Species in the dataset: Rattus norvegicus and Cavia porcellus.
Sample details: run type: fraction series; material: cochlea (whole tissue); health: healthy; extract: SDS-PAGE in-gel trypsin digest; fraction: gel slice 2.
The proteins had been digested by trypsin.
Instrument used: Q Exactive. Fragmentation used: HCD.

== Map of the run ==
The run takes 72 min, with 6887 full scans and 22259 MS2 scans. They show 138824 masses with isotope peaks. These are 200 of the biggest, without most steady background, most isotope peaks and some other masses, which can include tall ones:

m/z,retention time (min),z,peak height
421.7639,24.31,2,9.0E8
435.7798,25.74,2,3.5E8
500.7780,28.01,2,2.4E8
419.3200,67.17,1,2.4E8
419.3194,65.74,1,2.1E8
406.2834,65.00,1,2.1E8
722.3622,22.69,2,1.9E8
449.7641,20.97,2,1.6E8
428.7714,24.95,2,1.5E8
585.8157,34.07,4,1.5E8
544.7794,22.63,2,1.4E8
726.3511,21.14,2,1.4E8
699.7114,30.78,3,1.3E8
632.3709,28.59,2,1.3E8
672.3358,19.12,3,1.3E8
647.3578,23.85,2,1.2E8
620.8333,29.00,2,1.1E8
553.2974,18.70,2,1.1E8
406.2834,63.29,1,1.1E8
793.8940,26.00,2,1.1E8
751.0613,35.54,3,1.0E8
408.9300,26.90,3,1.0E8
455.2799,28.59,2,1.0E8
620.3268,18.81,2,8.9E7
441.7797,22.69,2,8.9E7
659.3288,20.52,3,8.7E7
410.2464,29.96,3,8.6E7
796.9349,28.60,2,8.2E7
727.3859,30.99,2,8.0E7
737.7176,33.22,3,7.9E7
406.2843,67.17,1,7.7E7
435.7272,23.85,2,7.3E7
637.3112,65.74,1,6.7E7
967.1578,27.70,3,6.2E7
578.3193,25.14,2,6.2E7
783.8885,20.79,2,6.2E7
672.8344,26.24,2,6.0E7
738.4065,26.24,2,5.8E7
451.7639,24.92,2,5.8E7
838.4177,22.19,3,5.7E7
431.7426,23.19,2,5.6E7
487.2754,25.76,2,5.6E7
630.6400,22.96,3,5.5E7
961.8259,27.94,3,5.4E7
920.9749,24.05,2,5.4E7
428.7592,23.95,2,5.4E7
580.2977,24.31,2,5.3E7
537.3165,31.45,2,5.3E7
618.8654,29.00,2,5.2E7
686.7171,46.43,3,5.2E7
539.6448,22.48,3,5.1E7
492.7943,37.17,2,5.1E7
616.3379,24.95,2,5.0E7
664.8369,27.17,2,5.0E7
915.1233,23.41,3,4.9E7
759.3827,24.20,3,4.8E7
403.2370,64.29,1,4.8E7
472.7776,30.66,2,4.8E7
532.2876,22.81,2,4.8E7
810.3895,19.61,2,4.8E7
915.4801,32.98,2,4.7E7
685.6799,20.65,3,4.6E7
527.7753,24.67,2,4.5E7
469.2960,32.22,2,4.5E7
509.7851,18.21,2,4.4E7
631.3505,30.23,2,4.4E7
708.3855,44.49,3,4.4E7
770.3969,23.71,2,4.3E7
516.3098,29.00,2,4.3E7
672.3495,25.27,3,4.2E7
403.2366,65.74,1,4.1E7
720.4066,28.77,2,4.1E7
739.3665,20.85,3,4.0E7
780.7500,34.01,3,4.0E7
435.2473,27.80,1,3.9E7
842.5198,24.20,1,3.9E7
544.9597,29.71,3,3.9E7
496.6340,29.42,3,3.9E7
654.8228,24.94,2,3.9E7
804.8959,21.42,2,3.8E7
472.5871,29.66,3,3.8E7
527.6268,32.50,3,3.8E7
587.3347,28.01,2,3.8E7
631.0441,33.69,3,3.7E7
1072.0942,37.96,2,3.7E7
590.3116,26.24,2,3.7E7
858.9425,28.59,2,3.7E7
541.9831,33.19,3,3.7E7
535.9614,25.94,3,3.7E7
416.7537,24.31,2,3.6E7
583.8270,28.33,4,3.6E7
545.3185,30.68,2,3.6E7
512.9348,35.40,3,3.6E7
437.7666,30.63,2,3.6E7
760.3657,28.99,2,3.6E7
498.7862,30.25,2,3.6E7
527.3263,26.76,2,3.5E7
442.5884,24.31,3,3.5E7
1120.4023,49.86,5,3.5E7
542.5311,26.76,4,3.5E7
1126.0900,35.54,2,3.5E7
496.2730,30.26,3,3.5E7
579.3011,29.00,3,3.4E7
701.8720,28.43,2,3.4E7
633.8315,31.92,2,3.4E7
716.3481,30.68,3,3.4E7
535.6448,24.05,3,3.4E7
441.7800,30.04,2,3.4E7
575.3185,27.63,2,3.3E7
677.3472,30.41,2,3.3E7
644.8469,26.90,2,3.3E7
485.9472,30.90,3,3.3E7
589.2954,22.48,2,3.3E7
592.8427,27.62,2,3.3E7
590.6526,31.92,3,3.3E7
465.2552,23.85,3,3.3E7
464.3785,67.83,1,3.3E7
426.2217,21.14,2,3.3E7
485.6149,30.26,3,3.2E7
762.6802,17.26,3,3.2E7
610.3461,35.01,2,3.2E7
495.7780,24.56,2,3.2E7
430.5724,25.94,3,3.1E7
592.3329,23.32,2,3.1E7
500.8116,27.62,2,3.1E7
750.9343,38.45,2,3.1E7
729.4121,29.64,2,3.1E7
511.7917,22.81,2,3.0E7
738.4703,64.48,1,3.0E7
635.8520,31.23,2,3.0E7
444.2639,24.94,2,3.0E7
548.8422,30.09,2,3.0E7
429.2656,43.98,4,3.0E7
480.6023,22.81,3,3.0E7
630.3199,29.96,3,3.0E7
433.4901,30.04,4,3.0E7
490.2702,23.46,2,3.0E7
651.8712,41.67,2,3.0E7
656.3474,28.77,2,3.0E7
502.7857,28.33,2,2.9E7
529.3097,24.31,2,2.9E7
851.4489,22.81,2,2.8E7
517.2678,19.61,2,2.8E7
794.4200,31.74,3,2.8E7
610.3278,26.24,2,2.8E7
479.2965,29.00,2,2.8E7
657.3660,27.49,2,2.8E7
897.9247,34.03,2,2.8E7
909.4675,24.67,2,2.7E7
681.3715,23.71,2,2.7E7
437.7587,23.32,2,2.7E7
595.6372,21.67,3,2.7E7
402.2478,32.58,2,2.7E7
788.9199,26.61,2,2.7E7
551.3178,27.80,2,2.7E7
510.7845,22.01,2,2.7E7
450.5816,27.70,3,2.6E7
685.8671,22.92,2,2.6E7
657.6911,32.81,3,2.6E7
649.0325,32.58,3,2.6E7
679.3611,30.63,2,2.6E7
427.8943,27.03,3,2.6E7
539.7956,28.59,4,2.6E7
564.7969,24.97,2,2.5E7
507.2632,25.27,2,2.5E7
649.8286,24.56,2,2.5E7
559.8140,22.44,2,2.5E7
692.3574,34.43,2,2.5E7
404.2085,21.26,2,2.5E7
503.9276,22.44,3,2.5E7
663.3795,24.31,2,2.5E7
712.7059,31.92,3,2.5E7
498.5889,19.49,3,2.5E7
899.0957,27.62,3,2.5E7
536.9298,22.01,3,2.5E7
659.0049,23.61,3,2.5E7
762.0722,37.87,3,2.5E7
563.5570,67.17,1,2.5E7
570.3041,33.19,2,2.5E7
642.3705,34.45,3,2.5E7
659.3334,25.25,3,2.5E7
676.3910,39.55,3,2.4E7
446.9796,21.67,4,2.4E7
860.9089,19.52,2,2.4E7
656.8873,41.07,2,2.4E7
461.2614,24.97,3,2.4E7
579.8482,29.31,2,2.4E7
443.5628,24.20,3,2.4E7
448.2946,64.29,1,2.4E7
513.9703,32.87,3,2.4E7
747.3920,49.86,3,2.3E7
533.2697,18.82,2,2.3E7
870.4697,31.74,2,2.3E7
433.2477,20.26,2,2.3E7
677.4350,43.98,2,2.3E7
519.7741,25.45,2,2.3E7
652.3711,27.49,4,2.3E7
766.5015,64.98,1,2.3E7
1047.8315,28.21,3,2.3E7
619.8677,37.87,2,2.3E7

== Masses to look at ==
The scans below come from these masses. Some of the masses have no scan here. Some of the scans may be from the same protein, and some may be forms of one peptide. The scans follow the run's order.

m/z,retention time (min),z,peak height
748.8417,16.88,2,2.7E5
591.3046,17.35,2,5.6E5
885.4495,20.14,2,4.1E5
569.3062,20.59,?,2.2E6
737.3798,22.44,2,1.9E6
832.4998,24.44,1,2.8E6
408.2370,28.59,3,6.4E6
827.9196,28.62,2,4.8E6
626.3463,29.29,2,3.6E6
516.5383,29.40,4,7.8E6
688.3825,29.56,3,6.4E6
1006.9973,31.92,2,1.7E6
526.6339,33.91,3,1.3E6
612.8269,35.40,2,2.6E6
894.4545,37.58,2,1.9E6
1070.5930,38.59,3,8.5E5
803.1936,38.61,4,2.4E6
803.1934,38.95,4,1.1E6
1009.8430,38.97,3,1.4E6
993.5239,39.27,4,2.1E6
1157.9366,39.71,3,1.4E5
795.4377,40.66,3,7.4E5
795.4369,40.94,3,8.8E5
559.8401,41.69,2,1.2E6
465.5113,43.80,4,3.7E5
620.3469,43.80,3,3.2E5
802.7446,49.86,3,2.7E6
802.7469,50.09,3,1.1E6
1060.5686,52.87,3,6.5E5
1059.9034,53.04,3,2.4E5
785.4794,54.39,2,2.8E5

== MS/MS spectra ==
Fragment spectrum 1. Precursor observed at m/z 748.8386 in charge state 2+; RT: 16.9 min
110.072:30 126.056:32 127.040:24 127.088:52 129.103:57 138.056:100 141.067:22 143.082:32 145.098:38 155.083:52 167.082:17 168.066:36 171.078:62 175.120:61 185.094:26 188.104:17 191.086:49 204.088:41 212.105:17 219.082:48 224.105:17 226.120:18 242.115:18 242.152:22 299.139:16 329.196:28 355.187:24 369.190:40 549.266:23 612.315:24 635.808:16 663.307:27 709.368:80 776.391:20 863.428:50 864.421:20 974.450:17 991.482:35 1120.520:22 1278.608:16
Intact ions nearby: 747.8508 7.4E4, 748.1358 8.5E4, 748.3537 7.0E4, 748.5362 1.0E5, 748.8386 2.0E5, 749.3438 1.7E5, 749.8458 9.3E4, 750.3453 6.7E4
Plausible peptides:
* M[Oxidation]AGTEQSLNSASER, high
Protein: Laminin subunit beta-2 (Lamb2, P15800)
Fragment annotation: y1 175.120, y5 549.266, y6 663.307, y7 776.391, y8 863.428, y9 991.482, y10 1120.520, y12 1278.608, b2 219.082, y9-NH3 974.450, b2-CH4SO 155.083, b3-CH4SO 212.105, a2 191.086

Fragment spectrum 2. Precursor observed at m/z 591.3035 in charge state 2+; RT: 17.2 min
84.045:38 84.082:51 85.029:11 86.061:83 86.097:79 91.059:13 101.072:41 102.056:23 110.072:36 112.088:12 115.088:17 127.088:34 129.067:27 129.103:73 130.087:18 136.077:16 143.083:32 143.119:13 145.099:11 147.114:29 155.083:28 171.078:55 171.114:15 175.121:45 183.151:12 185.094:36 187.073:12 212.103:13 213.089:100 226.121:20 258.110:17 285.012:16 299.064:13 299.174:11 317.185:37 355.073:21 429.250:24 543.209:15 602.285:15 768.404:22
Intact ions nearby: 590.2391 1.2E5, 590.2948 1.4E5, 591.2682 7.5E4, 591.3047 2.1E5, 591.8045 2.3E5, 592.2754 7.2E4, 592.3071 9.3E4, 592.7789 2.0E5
Plausible peptides:
* GDLGAPQNPNAK, high
Protein: Integrin beta-4 (Itgb4, Q64632)
Fragment annotation: y1 147.114, y4 429.250, y7 768.404, y1-H2O 129.103, y1-NH3 130.087, immonium Q-NH3 84.045, immonium K-NH3 84.082, immonium L/I 86.097, immonium Q 101.072

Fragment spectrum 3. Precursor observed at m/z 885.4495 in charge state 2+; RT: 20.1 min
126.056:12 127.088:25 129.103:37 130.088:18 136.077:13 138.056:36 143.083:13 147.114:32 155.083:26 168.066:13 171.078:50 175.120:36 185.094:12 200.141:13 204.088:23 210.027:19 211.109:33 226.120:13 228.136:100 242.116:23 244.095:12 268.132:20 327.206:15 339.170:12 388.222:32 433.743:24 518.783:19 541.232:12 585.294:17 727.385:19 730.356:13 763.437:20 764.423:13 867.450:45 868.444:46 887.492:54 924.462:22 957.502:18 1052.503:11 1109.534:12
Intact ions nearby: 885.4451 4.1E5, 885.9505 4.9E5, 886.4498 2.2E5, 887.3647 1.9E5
Plausible peptides:
* VQVQDNEGHSVETTVK, high
Protein: Filamin A (Flna, A0A8I5ZV49)
Fragment annotation: y1 147.114, y9 957.502, b2 228.136, b3 327.206, y1-H2O 129.103, y1-NH3 130.088, b2-NH3 211.109, a2 200.141

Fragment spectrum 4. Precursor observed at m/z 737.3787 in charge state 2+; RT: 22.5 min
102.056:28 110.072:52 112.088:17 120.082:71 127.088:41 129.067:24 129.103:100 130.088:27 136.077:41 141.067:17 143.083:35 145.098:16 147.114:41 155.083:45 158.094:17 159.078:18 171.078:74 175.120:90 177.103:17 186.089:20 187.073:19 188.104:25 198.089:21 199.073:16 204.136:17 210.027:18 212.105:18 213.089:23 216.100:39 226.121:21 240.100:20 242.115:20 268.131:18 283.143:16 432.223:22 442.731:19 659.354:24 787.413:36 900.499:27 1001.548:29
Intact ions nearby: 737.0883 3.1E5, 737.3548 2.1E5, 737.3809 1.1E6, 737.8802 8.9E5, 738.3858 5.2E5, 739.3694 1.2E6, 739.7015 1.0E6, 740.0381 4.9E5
Plausible peptides:
* NTEQTLQQVQER, very high
Protein: Laminin subunit beta-2 (Lamb2, P15800)
Fragment annotation: y1 175.120, y3 432.223, y5 659.354, y6 787.413, y7 900.499, y8 1001.548, b2 216.100, y1-NH3 158.094, b2-H2O 198.089, b2-NH3 199.073, a2 188.104, immonium E 102.056, immonium R-NH3 112.088

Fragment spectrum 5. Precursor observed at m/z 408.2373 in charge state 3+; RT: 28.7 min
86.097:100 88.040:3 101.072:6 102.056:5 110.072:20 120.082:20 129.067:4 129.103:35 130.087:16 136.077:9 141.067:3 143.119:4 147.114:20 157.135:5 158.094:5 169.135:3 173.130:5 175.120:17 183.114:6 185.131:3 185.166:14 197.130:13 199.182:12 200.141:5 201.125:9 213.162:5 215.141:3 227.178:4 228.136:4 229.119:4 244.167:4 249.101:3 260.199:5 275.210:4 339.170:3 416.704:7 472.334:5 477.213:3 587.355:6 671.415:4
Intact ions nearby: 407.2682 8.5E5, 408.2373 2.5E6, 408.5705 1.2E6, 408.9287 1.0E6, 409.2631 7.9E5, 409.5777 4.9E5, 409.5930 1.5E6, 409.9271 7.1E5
Plausible peptides:
* QLDQHLDILK, low
* QLDQHLDLLK, very low
The I/L forms fit the peaks equally well.
Protein: Laminin subunit beta-2 (Lamb2, P15800), if the peptide is right
Fragment annotation for the leading candidate: y1 147.114, y2 260.199, y1-H2O 129.103, y1-NH3 130.087, b3-H2O 339.170, b7-H2O++ 416.704, a1 101.072, internal-LD-CO 201.125, internal-LD 229.119, immonium L/I 86.097, immonium D 88.040, immonium H 110.072

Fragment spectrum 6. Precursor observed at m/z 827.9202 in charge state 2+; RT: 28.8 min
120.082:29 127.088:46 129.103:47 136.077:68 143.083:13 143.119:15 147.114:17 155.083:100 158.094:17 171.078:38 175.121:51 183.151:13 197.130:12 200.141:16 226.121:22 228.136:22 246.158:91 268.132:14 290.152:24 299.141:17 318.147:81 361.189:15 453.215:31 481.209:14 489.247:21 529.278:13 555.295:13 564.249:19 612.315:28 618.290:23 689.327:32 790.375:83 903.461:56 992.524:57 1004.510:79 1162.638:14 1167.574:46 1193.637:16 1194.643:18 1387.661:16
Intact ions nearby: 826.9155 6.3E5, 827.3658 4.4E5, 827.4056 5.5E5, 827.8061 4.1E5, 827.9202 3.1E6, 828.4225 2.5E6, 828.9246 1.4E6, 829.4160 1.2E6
Plausible peptides:
* VAPGYYTLTAEQDAR, very high
Protein: Integrin beta-4 (Itgb4, Q64632)
Fragment annotation: y1 175.121, y2 246.158, y3 361.189, y4 489.247, y5 618.290, y6 689.327, y7 790.375, y8 903.461, y9 1004.510, y10 1167.574, y12 1387.661, y1-NH3 158.094, a2 143.119, internal-PG-CO 127.088, internal-PG 155.083, internal-APG 226.121, internal-PGY 318.147, immonium Y 136.077

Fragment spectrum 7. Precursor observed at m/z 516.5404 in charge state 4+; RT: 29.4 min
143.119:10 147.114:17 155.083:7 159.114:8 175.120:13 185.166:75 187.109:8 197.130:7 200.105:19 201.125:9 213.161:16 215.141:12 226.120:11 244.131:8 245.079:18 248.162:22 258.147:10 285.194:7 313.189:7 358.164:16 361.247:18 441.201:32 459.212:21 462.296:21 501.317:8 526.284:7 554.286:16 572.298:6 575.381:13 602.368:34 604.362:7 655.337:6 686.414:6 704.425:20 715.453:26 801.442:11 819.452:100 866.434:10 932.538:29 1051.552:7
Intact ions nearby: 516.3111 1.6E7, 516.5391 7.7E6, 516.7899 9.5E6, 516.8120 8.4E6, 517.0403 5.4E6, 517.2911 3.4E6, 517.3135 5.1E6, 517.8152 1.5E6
Plausible peptides:
* VSGLVDKVDVGKDQEFTVK, high
Protein: Filamin A (Flna, A0A8I5ZV49)
Fragment annotation: y1 147.114, y7 866.434, y9 1051.552, y9++ 526.284, b2 187.109, b3 244.131, b3-H2O 226.120, a2 159.114
Probably mixed in: VLDELTLTK (2+, m/z 516.31): b2 213.161, y2 248.162, y3 361.247, y4 462.296, y5 575.381, y6 704.425, y7 819.452, y8 932.538

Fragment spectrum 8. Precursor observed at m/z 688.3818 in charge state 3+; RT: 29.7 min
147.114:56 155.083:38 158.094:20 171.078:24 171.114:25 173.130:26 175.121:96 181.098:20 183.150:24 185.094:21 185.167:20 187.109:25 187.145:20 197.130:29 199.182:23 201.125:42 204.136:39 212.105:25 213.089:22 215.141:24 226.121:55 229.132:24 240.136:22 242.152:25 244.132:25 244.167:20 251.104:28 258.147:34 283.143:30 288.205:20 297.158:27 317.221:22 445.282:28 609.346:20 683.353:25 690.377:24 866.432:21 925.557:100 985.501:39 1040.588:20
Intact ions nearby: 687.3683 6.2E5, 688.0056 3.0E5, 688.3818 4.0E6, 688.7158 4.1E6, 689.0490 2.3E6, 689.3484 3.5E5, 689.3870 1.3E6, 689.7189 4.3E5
Same neutral mass as scan 7, at another charge and at about the same time. The peaks in common include that scan's b2, b3, y1 and y7.
Plausible peptides:
* VSGLVDKVDVGKDQEFTVK, low
Protein: Filamin A (Flna, A0A8I5ZV49), if the peptide is right
Fragment annotation: y1 147.114, y7 866.432, b2 187.109, b3 244.132, b3-H2O 226.121

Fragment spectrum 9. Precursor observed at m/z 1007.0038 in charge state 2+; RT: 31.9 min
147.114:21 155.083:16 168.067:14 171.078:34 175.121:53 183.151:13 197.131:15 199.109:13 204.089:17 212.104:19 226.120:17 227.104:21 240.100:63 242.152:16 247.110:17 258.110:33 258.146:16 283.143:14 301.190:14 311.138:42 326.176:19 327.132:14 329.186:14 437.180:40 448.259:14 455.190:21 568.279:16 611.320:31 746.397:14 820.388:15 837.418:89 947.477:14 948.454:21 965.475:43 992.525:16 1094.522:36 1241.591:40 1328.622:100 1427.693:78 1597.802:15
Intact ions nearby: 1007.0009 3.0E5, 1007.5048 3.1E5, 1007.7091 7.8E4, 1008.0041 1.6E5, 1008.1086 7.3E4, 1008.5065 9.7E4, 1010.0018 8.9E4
Plausible peptides:
* EQASGIVSFEQPEYSVSR, very high
Protein: Integrin beta-4 (Itgb4, Q64632)
Fragment annotation: y1 175.121, y4 448.259, y5 611.320, y7 837.418, y8 965.475, y9 1094.522, y10 1241.591, y11 1328.622, y12 1427.693, y14 1597.802, b2 258.110, y7-NH3 820.388, y8-NH3 948.454, b2-H2O 240.100, b3-H2O 311.138, b5-H2O 455.190, b6-H2O 568.279, internal-PE-CO 199.109, internal-QP 226.120, internal-PE 227.104, internal-SGI 258.146, internal-ASGI 329.186

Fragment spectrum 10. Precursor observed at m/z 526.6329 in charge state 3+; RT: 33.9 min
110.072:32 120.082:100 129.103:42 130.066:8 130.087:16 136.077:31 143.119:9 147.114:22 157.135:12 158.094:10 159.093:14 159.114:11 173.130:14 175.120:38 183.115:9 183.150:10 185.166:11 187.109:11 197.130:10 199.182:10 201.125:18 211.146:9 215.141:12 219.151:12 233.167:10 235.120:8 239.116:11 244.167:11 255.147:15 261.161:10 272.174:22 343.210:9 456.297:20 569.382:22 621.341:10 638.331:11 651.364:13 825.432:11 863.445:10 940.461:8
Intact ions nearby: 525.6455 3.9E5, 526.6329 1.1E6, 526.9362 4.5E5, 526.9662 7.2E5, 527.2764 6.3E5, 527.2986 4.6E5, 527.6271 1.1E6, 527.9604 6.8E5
Plausible peptides:
* QDHTIVDTVLLAPR, high
Protein: Integrin beta-4 (Itgb4, Q64632)
Fragment annotation: y1 175.120, y2 272.174, y3 343.210, y4 456.297, y5 569.382, y1-NH3 158.094, y2-NH3 255.147, immonium H 110.072

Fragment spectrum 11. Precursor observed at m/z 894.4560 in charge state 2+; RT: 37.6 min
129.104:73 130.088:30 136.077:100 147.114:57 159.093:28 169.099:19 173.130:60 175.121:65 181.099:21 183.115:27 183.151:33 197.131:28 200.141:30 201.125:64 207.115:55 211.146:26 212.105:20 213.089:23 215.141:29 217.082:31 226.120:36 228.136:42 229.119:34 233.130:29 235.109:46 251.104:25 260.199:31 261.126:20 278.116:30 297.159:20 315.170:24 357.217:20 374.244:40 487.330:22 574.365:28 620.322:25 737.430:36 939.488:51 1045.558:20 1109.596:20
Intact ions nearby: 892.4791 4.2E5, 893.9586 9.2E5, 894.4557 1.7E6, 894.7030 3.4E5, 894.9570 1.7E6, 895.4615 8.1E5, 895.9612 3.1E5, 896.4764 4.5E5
Plausible peptides: unknown

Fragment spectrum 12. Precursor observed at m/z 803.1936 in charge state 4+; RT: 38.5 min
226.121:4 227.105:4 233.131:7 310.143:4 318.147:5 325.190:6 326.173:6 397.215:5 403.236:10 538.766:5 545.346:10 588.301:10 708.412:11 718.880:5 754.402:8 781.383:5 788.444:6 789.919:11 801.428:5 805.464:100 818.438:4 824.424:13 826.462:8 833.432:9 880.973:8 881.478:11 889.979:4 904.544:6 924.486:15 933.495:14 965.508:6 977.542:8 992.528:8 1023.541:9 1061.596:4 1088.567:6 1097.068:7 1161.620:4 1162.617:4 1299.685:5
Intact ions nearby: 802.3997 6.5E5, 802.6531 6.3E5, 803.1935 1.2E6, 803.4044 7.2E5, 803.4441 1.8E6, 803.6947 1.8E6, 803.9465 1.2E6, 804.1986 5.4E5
Plausible peptides:
* ITNNVQRPGFATHAASISPTELVPYGLSLR, high
Protein: Integrin beta-4 (Itgb4, Q64632)
Fragment annotation: y5 545.346, y6 708.412, y7 805.464, y7++ 403.236, b7 826.462, b12 1299.685, b13++ 718.880, b14++ 754.402, b15++ 789.919, b16++ 833.432, b17++ 889.979, b18++ 933.495, b21++ 1097.068, y7-NH3 788.444, b16-H2O++ 824.424, b17-H2O++ 880.973, b18-H2O++ 924.486, b20-H2O++ 1023.541, internal-PYG 318.147, b17-H2O++ isotope 881.478

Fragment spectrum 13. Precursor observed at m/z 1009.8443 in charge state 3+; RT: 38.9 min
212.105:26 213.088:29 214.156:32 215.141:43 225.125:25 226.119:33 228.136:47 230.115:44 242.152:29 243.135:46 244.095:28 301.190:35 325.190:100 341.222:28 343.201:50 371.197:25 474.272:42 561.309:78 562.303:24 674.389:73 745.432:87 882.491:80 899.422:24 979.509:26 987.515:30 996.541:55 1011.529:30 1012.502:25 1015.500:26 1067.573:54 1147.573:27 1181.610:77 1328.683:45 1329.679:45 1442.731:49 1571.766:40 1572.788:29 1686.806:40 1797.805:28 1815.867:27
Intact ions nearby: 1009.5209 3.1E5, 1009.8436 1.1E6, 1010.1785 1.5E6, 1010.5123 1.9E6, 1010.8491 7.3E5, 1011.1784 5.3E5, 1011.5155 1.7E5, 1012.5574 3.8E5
Plausible peptides:
* LTQLEAELTDVQDENFNANHALSGLER, very high
Protein: Laminin subunit beta-2 (Lamb2, P15800)
Fragment annotation: y4 474.272, y5 561.309, y6 674.389, y7 745.432, y8 882.491, y9 996.541, y10 1067.573, y11 1181.610, y12 1328.683, y13 1442.731, y14 1571.766, y15 1686.806, b2 215.141, b3 343.201, y9-NH3 979.509, y16-NH3++ 899.422, b3-H2O 325.190, internal-TQ-H2O 212.105, internal-QL-CO 214.156, internal-LE-H2O 225.125, internal-VQ 228.136, internal-TQ 230.115, internal-QL 242.152, internal-LE 243.135, internal-QD 244.095, internal-QLE 371.197, y12 isotope 1329.679

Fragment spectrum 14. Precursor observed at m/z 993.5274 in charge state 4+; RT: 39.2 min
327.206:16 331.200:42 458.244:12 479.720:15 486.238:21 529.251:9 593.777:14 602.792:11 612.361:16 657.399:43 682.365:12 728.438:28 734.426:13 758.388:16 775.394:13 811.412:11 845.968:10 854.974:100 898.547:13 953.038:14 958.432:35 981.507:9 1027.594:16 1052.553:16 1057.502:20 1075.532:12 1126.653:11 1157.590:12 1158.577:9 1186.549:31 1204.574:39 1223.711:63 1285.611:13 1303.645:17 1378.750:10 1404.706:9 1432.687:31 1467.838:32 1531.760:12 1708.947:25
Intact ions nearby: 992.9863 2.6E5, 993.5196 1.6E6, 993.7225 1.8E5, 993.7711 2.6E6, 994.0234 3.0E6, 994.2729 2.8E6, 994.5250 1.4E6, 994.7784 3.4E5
Plausible peptides:
* FVPREEGPYEVEVTYDGVPVPGSPFPVEAVAPTKPSK, high
Protein: Filamin A (Flna, A0A8I5ZV49)
Fragment annotation: y3 331.200, y6 657.399, y7 728.438, y9 898.547, y10 1027.594, y11 1126.653, y12 1223.711, y12++ 612.361, y14 1467.838, y14++ 734.426, y17 1708.947, y17++ 854.974, y19++ 953.038, b6 758.388, b9 1075.532, b10 1204.574, b10++ 602.792, b11 1303.645, b12 1432.687, b13 1531.760, y17-H2O++ 845.968, internal-PTK 327.206, internal-PGSPF 486.238

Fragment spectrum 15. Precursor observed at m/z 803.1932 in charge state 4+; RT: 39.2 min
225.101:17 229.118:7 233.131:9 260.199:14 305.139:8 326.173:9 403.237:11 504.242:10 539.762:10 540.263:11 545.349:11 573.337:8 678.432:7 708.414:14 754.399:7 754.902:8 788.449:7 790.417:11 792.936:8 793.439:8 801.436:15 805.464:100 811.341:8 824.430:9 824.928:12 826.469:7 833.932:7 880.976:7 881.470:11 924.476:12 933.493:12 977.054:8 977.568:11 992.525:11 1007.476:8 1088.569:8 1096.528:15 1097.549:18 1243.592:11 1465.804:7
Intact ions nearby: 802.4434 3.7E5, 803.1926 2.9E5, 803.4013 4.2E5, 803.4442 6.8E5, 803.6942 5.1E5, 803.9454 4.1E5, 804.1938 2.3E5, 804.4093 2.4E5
The same precursor as scan 12. Shared peaks include scan 12's b7, b14++, b18++, y5, y6, y7 and y7++.
Plausible peptides:
* ITNNVQRPGFATHAASISPTELVPYGLSLR, low
Protein: Integrin beta-4 (Itgb4, Q64632), if the peptide is right
Fragment annotation: y5 545.349, y6 708.414, y7 805.464, y7++ 403.237, b7 826.469, b14++ 754.399, b18++ 933.493, y7-NH3 788.449, b16-H2O++ 824.430, b16-NH3++ 824.928, b17-H2O++ 880.976, b17-NH3++ 881.470, b18-H2O++ 924.476, b21-NH3++ 1088.569, b14++ isotope 754.902

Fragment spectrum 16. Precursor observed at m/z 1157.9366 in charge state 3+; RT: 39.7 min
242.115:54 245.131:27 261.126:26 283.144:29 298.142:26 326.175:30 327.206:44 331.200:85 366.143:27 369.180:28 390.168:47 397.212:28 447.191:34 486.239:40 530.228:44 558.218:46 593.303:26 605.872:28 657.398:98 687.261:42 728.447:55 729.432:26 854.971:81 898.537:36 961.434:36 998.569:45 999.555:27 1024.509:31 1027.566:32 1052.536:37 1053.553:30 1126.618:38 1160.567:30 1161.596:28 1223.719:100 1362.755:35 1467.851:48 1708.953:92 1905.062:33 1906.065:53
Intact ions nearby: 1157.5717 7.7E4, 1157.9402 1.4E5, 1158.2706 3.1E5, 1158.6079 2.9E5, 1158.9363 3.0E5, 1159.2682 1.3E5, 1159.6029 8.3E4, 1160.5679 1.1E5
Relative to scan 14, the neutral mass is about 499.29 Da lighter. Recurring here: that scan's y3, y6, y7, y9, y12, y14, y17 and y17++.
Plausible peptides:
* EEGPYEVEVTYDGVPVPGSPFPVEAVAPTKPSK, low
Protein: Filamin A (Flna, A0A8I5ZV49), if the peptide is right
Fragment annotation: y3 331.200, y6 657.398, y7 728.447, y9 898.537, y10 1027.566, y12 1223.719, y14 1467.851, y17 1708.953, y17++ 854.971, y19 1905.062, y23-NH3++ 1161.596, b5-H2O 558.218, b6-H2O 687.261, internal-PGS 242.115, internal-PVE 326.175, internal-PTK 327.206, internal-DGVP 369.180, internal-PYE 390.168, internal-PVEA 397.212, internal-EGPY 447.191, internal-PGSPF 486.239, y19 isotope 1906.065

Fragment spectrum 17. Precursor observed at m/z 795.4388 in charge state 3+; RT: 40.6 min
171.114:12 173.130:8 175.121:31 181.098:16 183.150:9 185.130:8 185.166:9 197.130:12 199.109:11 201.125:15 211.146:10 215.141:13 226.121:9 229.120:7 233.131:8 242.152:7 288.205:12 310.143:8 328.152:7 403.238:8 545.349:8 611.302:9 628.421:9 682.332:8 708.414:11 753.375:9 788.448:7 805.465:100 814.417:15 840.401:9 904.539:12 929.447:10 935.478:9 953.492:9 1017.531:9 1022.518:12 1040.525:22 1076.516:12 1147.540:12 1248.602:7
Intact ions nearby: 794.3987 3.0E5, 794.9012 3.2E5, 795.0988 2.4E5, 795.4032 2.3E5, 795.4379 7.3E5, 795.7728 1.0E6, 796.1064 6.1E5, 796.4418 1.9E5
Compared with scan 12, this peptide measures about 825.45 Da lighter. The peaks in common include scan 12's y5, y6, y7 and y7++.
Plausible peptides:
* PGFATHAASISPTELVPYGLSLR, very high
Protein: Integrin beta-4 (Itgb4, Q64632)
Fragment annotation: y1 175.121, y2 288.205, y5 545.349, y6 708.414, y7 805.465, y7++ 403.238, y8 904.539, b6 611.302, b7 682.332, b8 753.375, b9 840.401, b10 953.492, b11 1040.525, y7-NH3 788.448, b10-H2O 935.478, b11-H2O 1022.518, internal-GL 171.114, internal-SI-CO 173.130, internal-PT-H2O 181.098, internal-VP 197.130, internal-PT 199.109, internal-SI 201.125, internal-PTE-H2O 310.143, internal-PTE 328.152

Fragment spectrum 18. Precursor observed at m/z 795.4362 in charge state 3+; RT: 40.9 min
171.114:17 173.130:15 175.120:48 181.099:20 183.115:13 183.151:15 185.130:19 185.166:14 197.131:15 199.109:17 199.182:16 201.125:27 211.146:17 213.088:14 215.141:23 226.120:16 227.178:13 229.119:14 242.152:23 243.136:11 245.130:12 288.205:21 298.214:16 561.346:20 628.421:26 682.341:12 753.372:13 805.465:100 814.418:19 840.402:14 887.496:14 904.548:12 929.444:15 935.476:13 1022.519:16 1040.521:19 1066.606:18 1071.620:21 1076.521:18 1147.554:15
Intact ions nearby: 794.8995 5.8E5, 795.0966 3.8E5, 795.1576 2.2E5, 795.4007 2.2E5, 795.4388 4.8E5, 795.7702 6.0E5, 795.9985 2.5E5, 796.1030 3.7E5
The same precursor as scan 17 and at about the same time. Recurring here: scan 17's b7, b8, b9, b11, y1, y2 and y7.
Plausible peptides:
* PGFATHAASISPTELVPYGLSLR, high
Protein: Integrin beta-4 (Itgb4, Q64632)
Fragment annotation: y1 175.120, y2 288.205, y7 805.465, y17++ 887.496, b7 682.341, b8 753.372, b9 840.402, b11 1040.521, b10-H2O 935.476, b11-H2O 1022.519

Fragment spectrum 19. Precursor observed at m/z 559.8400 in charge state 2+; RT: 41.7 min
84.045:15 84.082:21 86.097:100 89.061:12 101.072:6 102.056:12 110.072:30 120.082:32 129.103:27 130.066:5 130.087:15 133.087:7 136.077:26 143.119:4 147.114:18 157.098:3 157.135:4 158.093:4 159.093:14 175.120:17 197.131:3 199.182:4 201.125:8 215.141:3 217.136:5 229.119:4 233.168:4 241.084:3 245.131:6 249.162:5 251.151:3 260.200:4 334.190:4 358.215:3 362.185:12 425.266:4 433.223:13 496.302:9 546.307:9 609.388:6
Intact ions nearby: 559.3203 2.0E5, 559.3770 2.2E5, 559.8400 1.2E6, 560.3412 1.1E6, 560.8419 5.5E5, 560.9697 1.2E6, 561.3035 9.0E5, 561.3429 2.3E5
Plausible peptides:
* [Gln->pyro-Glu]-QLHALLEALK, very high
Protein: Laminin subunit beta-2 (Lamb2, P15800)
Fragment annotation: y1 147.114, y2 260.200, b3 362.185, b4 433.223, b5 546.307, y1-H2O 129.103, y1-NH3 130.087, a1 84.045, a2 197.131, a3 334.190, internal-LH 251.151, immonium K-NH3 84.082, immonium L/I 86.097, immonium Q 101.072, immonium E 102.056, immonium H 110.072

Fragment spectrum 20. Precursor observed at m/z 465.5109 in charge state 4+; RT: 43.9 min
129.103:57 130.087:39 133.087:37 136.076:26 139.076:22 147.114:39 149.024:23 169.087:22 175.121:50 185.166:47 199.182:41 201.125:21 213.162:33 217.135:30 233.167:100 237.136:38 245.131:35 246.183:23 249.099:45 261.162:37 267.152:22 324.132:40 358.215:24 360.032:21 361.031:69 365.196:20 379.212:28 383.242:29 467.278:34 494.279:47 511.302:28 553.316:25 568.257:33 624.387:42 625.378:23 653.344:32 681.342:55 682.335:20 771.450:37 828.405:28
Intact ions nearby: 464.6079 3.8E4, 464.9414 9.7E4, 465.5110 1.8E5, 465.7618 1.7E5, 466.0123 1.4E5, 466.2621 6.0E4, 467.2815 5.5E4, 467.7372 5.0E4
Plausible peptides:
* FLADHPFLFFIQHVK, very high
Protein: Serpin B6 (Serpinb6a, A0ABK0LM84)
Fragment annotation: y1 147.114, y2 246.183, y3 383.242, y4 511.302, y5 624.387, y6 771.450, b2 261.162, b6 681.342, b7 828.405, y1-H2O 129.103, y1-NH3 130.087, y4-NH3 494.279, a2 233.167, a6 653.344, internal-ADH 324.132, internal-PFL 358.215, internal-QHV 365.196, internal-IQH 379.212

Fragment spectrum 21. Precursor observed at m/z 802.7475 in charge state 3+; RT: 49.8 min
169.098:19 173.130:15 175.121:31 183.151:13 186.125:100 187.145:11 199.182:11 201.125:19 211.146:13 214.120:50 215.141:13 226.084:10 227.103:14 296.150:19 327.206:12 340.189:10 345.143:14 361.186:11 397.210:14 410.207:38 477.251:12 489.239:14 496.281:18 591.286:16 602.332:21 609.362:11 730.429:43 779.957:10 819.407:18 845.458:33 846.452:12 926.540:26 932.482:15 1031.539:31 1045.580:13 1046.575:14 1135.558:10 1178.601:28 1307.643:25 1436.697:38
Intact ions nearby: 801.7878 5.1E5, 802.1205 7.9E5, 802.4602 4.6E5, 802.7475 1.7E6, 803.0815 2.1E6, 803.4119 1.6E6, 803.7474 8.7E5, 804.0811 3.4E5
Plausible peptides:
* NVISLTENVEEFWDKLQGER, very high
Protein: Integrin beta-4 (Itgb4, Q64632)
Fragment annotation: y1 175.121, y3 361.186, y4 489.239, y5 602.332, y6 730.429, y7 845.458, y8 1031.539, y9 1178.601, y10 1307.643, y11 1436.697, b2 214.120, b3 327.206, b4-NH3 397.210, a2 186.125, internal-IS-CO 173.130, internal-LT-CO 187.145, internal-IS 201.125, internal-LT 215.141, internal-TEN 345.143

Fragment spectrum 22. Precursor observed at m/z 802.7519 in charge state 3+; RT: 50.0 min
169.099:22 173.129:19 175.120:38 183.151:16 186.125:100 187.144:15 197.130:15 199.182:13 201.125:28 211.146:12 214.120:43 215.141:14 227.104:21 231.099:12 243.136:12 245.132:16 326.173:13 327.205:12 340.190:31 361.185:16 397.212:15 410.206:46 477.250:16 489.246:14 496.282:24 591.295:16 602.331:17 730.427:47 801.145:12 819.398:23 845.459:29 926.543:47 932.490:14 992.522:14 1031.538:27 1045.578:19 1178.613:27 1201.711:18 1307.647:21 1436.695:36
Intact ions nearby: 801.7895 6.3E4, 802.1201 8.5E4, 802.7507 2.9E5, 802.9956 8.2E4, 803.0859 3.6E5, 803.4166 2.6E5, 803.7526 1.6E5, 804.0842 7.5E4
The same precursor as scan 21 and at about the same time. Recurring here: that scan's y4, y5, y6, y7, y8, y9, y10 and y11.
Plausible peptides:
* NVISLTENVEEFWDKLQGER, very high
Protein: Integrin beta-4 (Itgb4, Q64632)
Fragment annotation: y1 175.120, y3 361.185, y4 489.246, y5 602.331, y6 730.427, y7 845.459, y8 1031.538, y9 1178.613, y10 1307.647, y11 1436.695, b2 214.120, b3 327.205, b4-NH3 397.212, a2 186.125, internal-IS-CO 173.129, internal-LT-CO 187.144, internal-LT-H2O 197.130, internal-IS 201.125, internal-LT 215.141, internal-TE 231.099

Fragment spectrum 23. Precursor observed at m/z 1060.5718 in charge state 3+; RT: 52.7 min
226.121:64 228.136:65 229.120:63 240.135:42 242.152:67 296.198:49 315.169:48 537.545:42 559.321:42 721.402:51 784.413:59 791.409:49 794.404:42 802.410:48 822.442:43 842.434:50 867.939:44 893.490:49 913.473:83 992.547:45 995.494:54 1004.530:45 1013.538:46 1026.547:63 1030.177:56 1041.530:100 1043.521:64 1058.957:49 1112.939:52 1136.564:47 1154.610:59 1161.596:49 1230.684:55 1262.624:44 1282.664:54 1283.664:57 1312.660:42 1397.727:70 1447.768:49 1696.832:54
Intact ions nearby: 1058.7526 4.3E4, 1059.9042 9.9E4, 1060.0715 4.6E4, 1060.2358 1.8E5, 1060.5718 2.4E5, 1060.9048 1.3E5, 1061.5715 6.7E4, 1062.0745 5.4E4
Plausible peptides:
* RLEQWAQELQQTGVLGAFESSFLNLQGK picked at isotope +2, high
Protein: Laminin subunit beta-2 (Lamb2, P15800)
Fragment annotation: y5 559.321, y13 1397.727, b6 784.413, b8 1041.530, b9 1154.610, b10 1282.664, b20++ 1136.564, y3-NH3 315.169, internal-LGA 242.152, b10 isotope 1283.664

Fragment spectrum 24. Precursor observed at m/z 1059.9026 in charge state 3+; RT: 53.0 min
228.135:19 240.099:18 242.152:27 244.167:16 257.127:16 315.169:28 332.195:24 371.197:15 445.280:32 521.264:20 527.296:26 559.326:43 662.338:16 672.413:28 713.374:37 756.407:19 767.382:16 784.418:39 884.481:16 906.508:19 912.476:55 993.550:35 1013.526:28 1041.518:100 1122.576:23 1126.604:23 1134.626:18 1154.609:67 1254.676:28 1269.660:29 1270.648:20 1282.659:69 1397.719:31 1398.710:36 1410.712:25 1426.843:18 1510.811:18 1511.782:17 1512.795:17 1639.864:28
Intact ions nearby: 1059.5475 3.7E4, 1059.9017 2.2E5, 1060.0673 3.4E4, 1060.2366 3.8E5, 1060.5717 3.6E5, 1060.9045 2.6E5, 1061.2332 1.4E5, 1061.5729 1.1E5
Plausible peptides:
* RLEQWAQELQQTGVLGAFESSFLNLQGK, very high
Protein: Laminin subunit beta-2 (Lamb2, P15800)
Fragment annotation: y3 332.195, y4 445.280, y5 559.326, y6 672.413, y8 906.508, y9 993.550, y10 1122.576, y11 1269.660, y13 1397.719, y14 1510.811, y17++ 884.481, b4 527.296, b5 713.374, b6 784.418, b7 912.476, b8 1041.518, b8++ 521.264, b9 1154.609, b10 1282.659, b11 1410.712, b12 1511.782, y3-NH3 315.169, y12-NH3++ 662.338, b6-NH3 767.382, a8 1013.526, a9 1126.604, a10 1254.676, internal-LN 228.135, internal-LQ 242.152, internal-QQ 257.127, internal-LEQ 371.197, b12 isotope 1512.795

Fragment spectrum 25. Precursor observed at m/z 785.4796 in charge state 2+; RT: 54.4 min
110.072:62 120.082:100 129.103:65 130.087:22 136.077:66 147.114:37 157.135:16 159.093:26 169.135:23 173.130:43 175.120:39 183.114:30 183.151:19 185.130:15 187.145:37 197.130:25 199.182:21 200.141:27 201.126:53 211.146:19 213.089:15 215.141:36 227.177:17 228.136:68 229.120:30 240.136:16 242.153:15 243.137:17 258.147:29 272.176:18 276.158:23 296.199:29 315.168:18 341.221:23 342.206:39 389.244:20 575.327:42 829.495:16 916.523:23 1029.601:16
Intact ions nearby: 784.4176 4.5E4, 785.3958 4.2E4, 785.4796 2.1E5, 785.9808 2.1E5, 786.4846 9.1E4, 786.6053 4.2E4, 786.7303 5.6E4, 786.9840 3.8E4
Plausible peptides:
* LSLNLLDLIWLEK, very high
Protein: NADH-ubiquinone oxidoreductase chain 5 (Mt-nd5, P11661)
Fragment annotation: y1 147.114, y2 276.158, y3 389.244, y4 575.327, y7 916.523, y8 1029.601, b2 201.126, y1-H2O 129.103, y1-NH3 130.087, y2-H2O 258.147, b2-H2O 183.114, b3-H2O 296.199, a2 173.130, internal-SLN 315.168, internal-LNL 341.221, internal-LLD 342.206, immonium W 159.093

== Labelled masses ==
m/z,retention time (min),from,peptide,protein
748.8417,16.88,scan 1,M[Oxidation]AGTEQSLNSASER,Lamb2
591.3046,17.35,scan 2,GDLGAPQNPNAK,Itgb4
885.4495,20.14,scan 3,VQVQDNEGHSVETTVK,Flna
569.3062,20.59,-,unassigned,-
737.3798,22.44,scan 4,NTEQTLQQVQER,Lamb2
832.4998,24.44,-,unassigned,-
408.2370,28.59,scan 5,QLDQHLDILK (uncertain),"Lamb2, if the peptide is right"
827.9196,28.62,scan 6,VAPGYYTLTAEQDAR,Itgb4
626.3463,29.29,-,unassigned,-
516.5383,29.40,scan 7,VSGLVDKVDVGKDQEFTVK,Flna
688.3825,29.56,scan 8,VSGLVDKVDVGKDQEFTVK (uncertain),"Flna, if the peptide is right"
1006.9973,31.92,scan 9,EQASGIVSFEQPEYSVSR,Itgb4
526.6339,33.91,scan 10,QDHTIVDTVLLAPR,Itgb4
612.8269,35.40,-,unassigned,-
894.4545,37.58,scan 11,unassigned,-
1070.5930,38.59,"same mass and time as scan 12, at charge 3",ITNNVQRPGFATHAASISPTELVPYGLSLR,Itgb4
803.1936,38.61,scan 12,ITNNVQRPGFATHAASISPTELVPYGLSLR,Itgb4
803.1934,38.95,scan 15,ITNNVQRPGFATHAASISPTELVPYGLSLR (uncertain),"Itgb4, if the peptide is right"
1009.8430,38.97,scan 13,LTQLEAELTDVQDENFNANHALSGLER,Lamb2
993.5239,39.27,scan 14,FVPREEGPYEVEVTYDGVPVPGSPFPVEAVAPTKPSK,Flna
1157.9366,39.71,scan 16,EEGPYEVEVTYDGVPVPGSPFPVEAVAPTKPSK (uncertain),"Flna, if the peptide is right"
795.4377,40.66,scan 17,PGFATHAASISPTELVPYGLSLR,Itgb4
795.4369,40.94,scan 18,PGFATHAASISPTELVPYGLSLR,Itgb4
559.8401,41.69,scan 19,[Gln->pyro-Glu]-QLHALLEALK,Lamb2
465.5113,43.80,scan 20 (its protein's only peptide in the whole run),FLADHPFLFFIQHVK,Serpinb6a (rests on one peptide)
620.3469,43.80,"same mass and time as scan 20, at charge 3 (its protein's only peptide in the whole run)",FLADHPFLFFIQHVK,Serpinb6a (rests on one peptide)
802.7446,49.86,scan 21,NVISLTENVEEFWDKLQGER,Itgb4
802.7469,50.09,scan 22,NVISLTENVEEFWDKLQGER,Itgb4
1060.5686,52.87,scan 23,RLEQWAQELQQTGVLGAFESSFLNLQGK picked at isotope +2,Lamb2
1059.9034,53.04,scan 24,RLEQWAQELQQTGVLGAFESSFLNLQGK,Lamb2
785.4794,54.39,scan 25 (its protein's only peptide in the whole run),LSLNLLDLIWLEK,Mt-nd5 (rests on one peptide)

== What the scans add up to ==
- Scans 1, 4, 13, 19, 23 and 24: 5 peptides of Laminin subunit beta-2 (Lamb2, P15800). These scans cover residues 1213-1240, 1279-1305, 1637-1662 and 1665-1674 of its 1801 residues. Scan 5 may belong here too.
- Scans 2, 6, 9, 10, 12, 17, 18, 21 and 22: 7 peptides of Integrin beta-4 (Itgb4, Q64632). These scans cover residues 205-224, 796-825, 881-894, 918-932, 988-1005 and 1127-1138 of its 1807 residues. Scan 15 may belong here too.
- Scans 3, 7 and 14: 3 peptides of Filamin A (Flna, A0A8I5ZV49). These scans cover residues 709-724, 976-994 and 1033-1069 of its 2647 residues. Scans 8 and 16 may belong here too.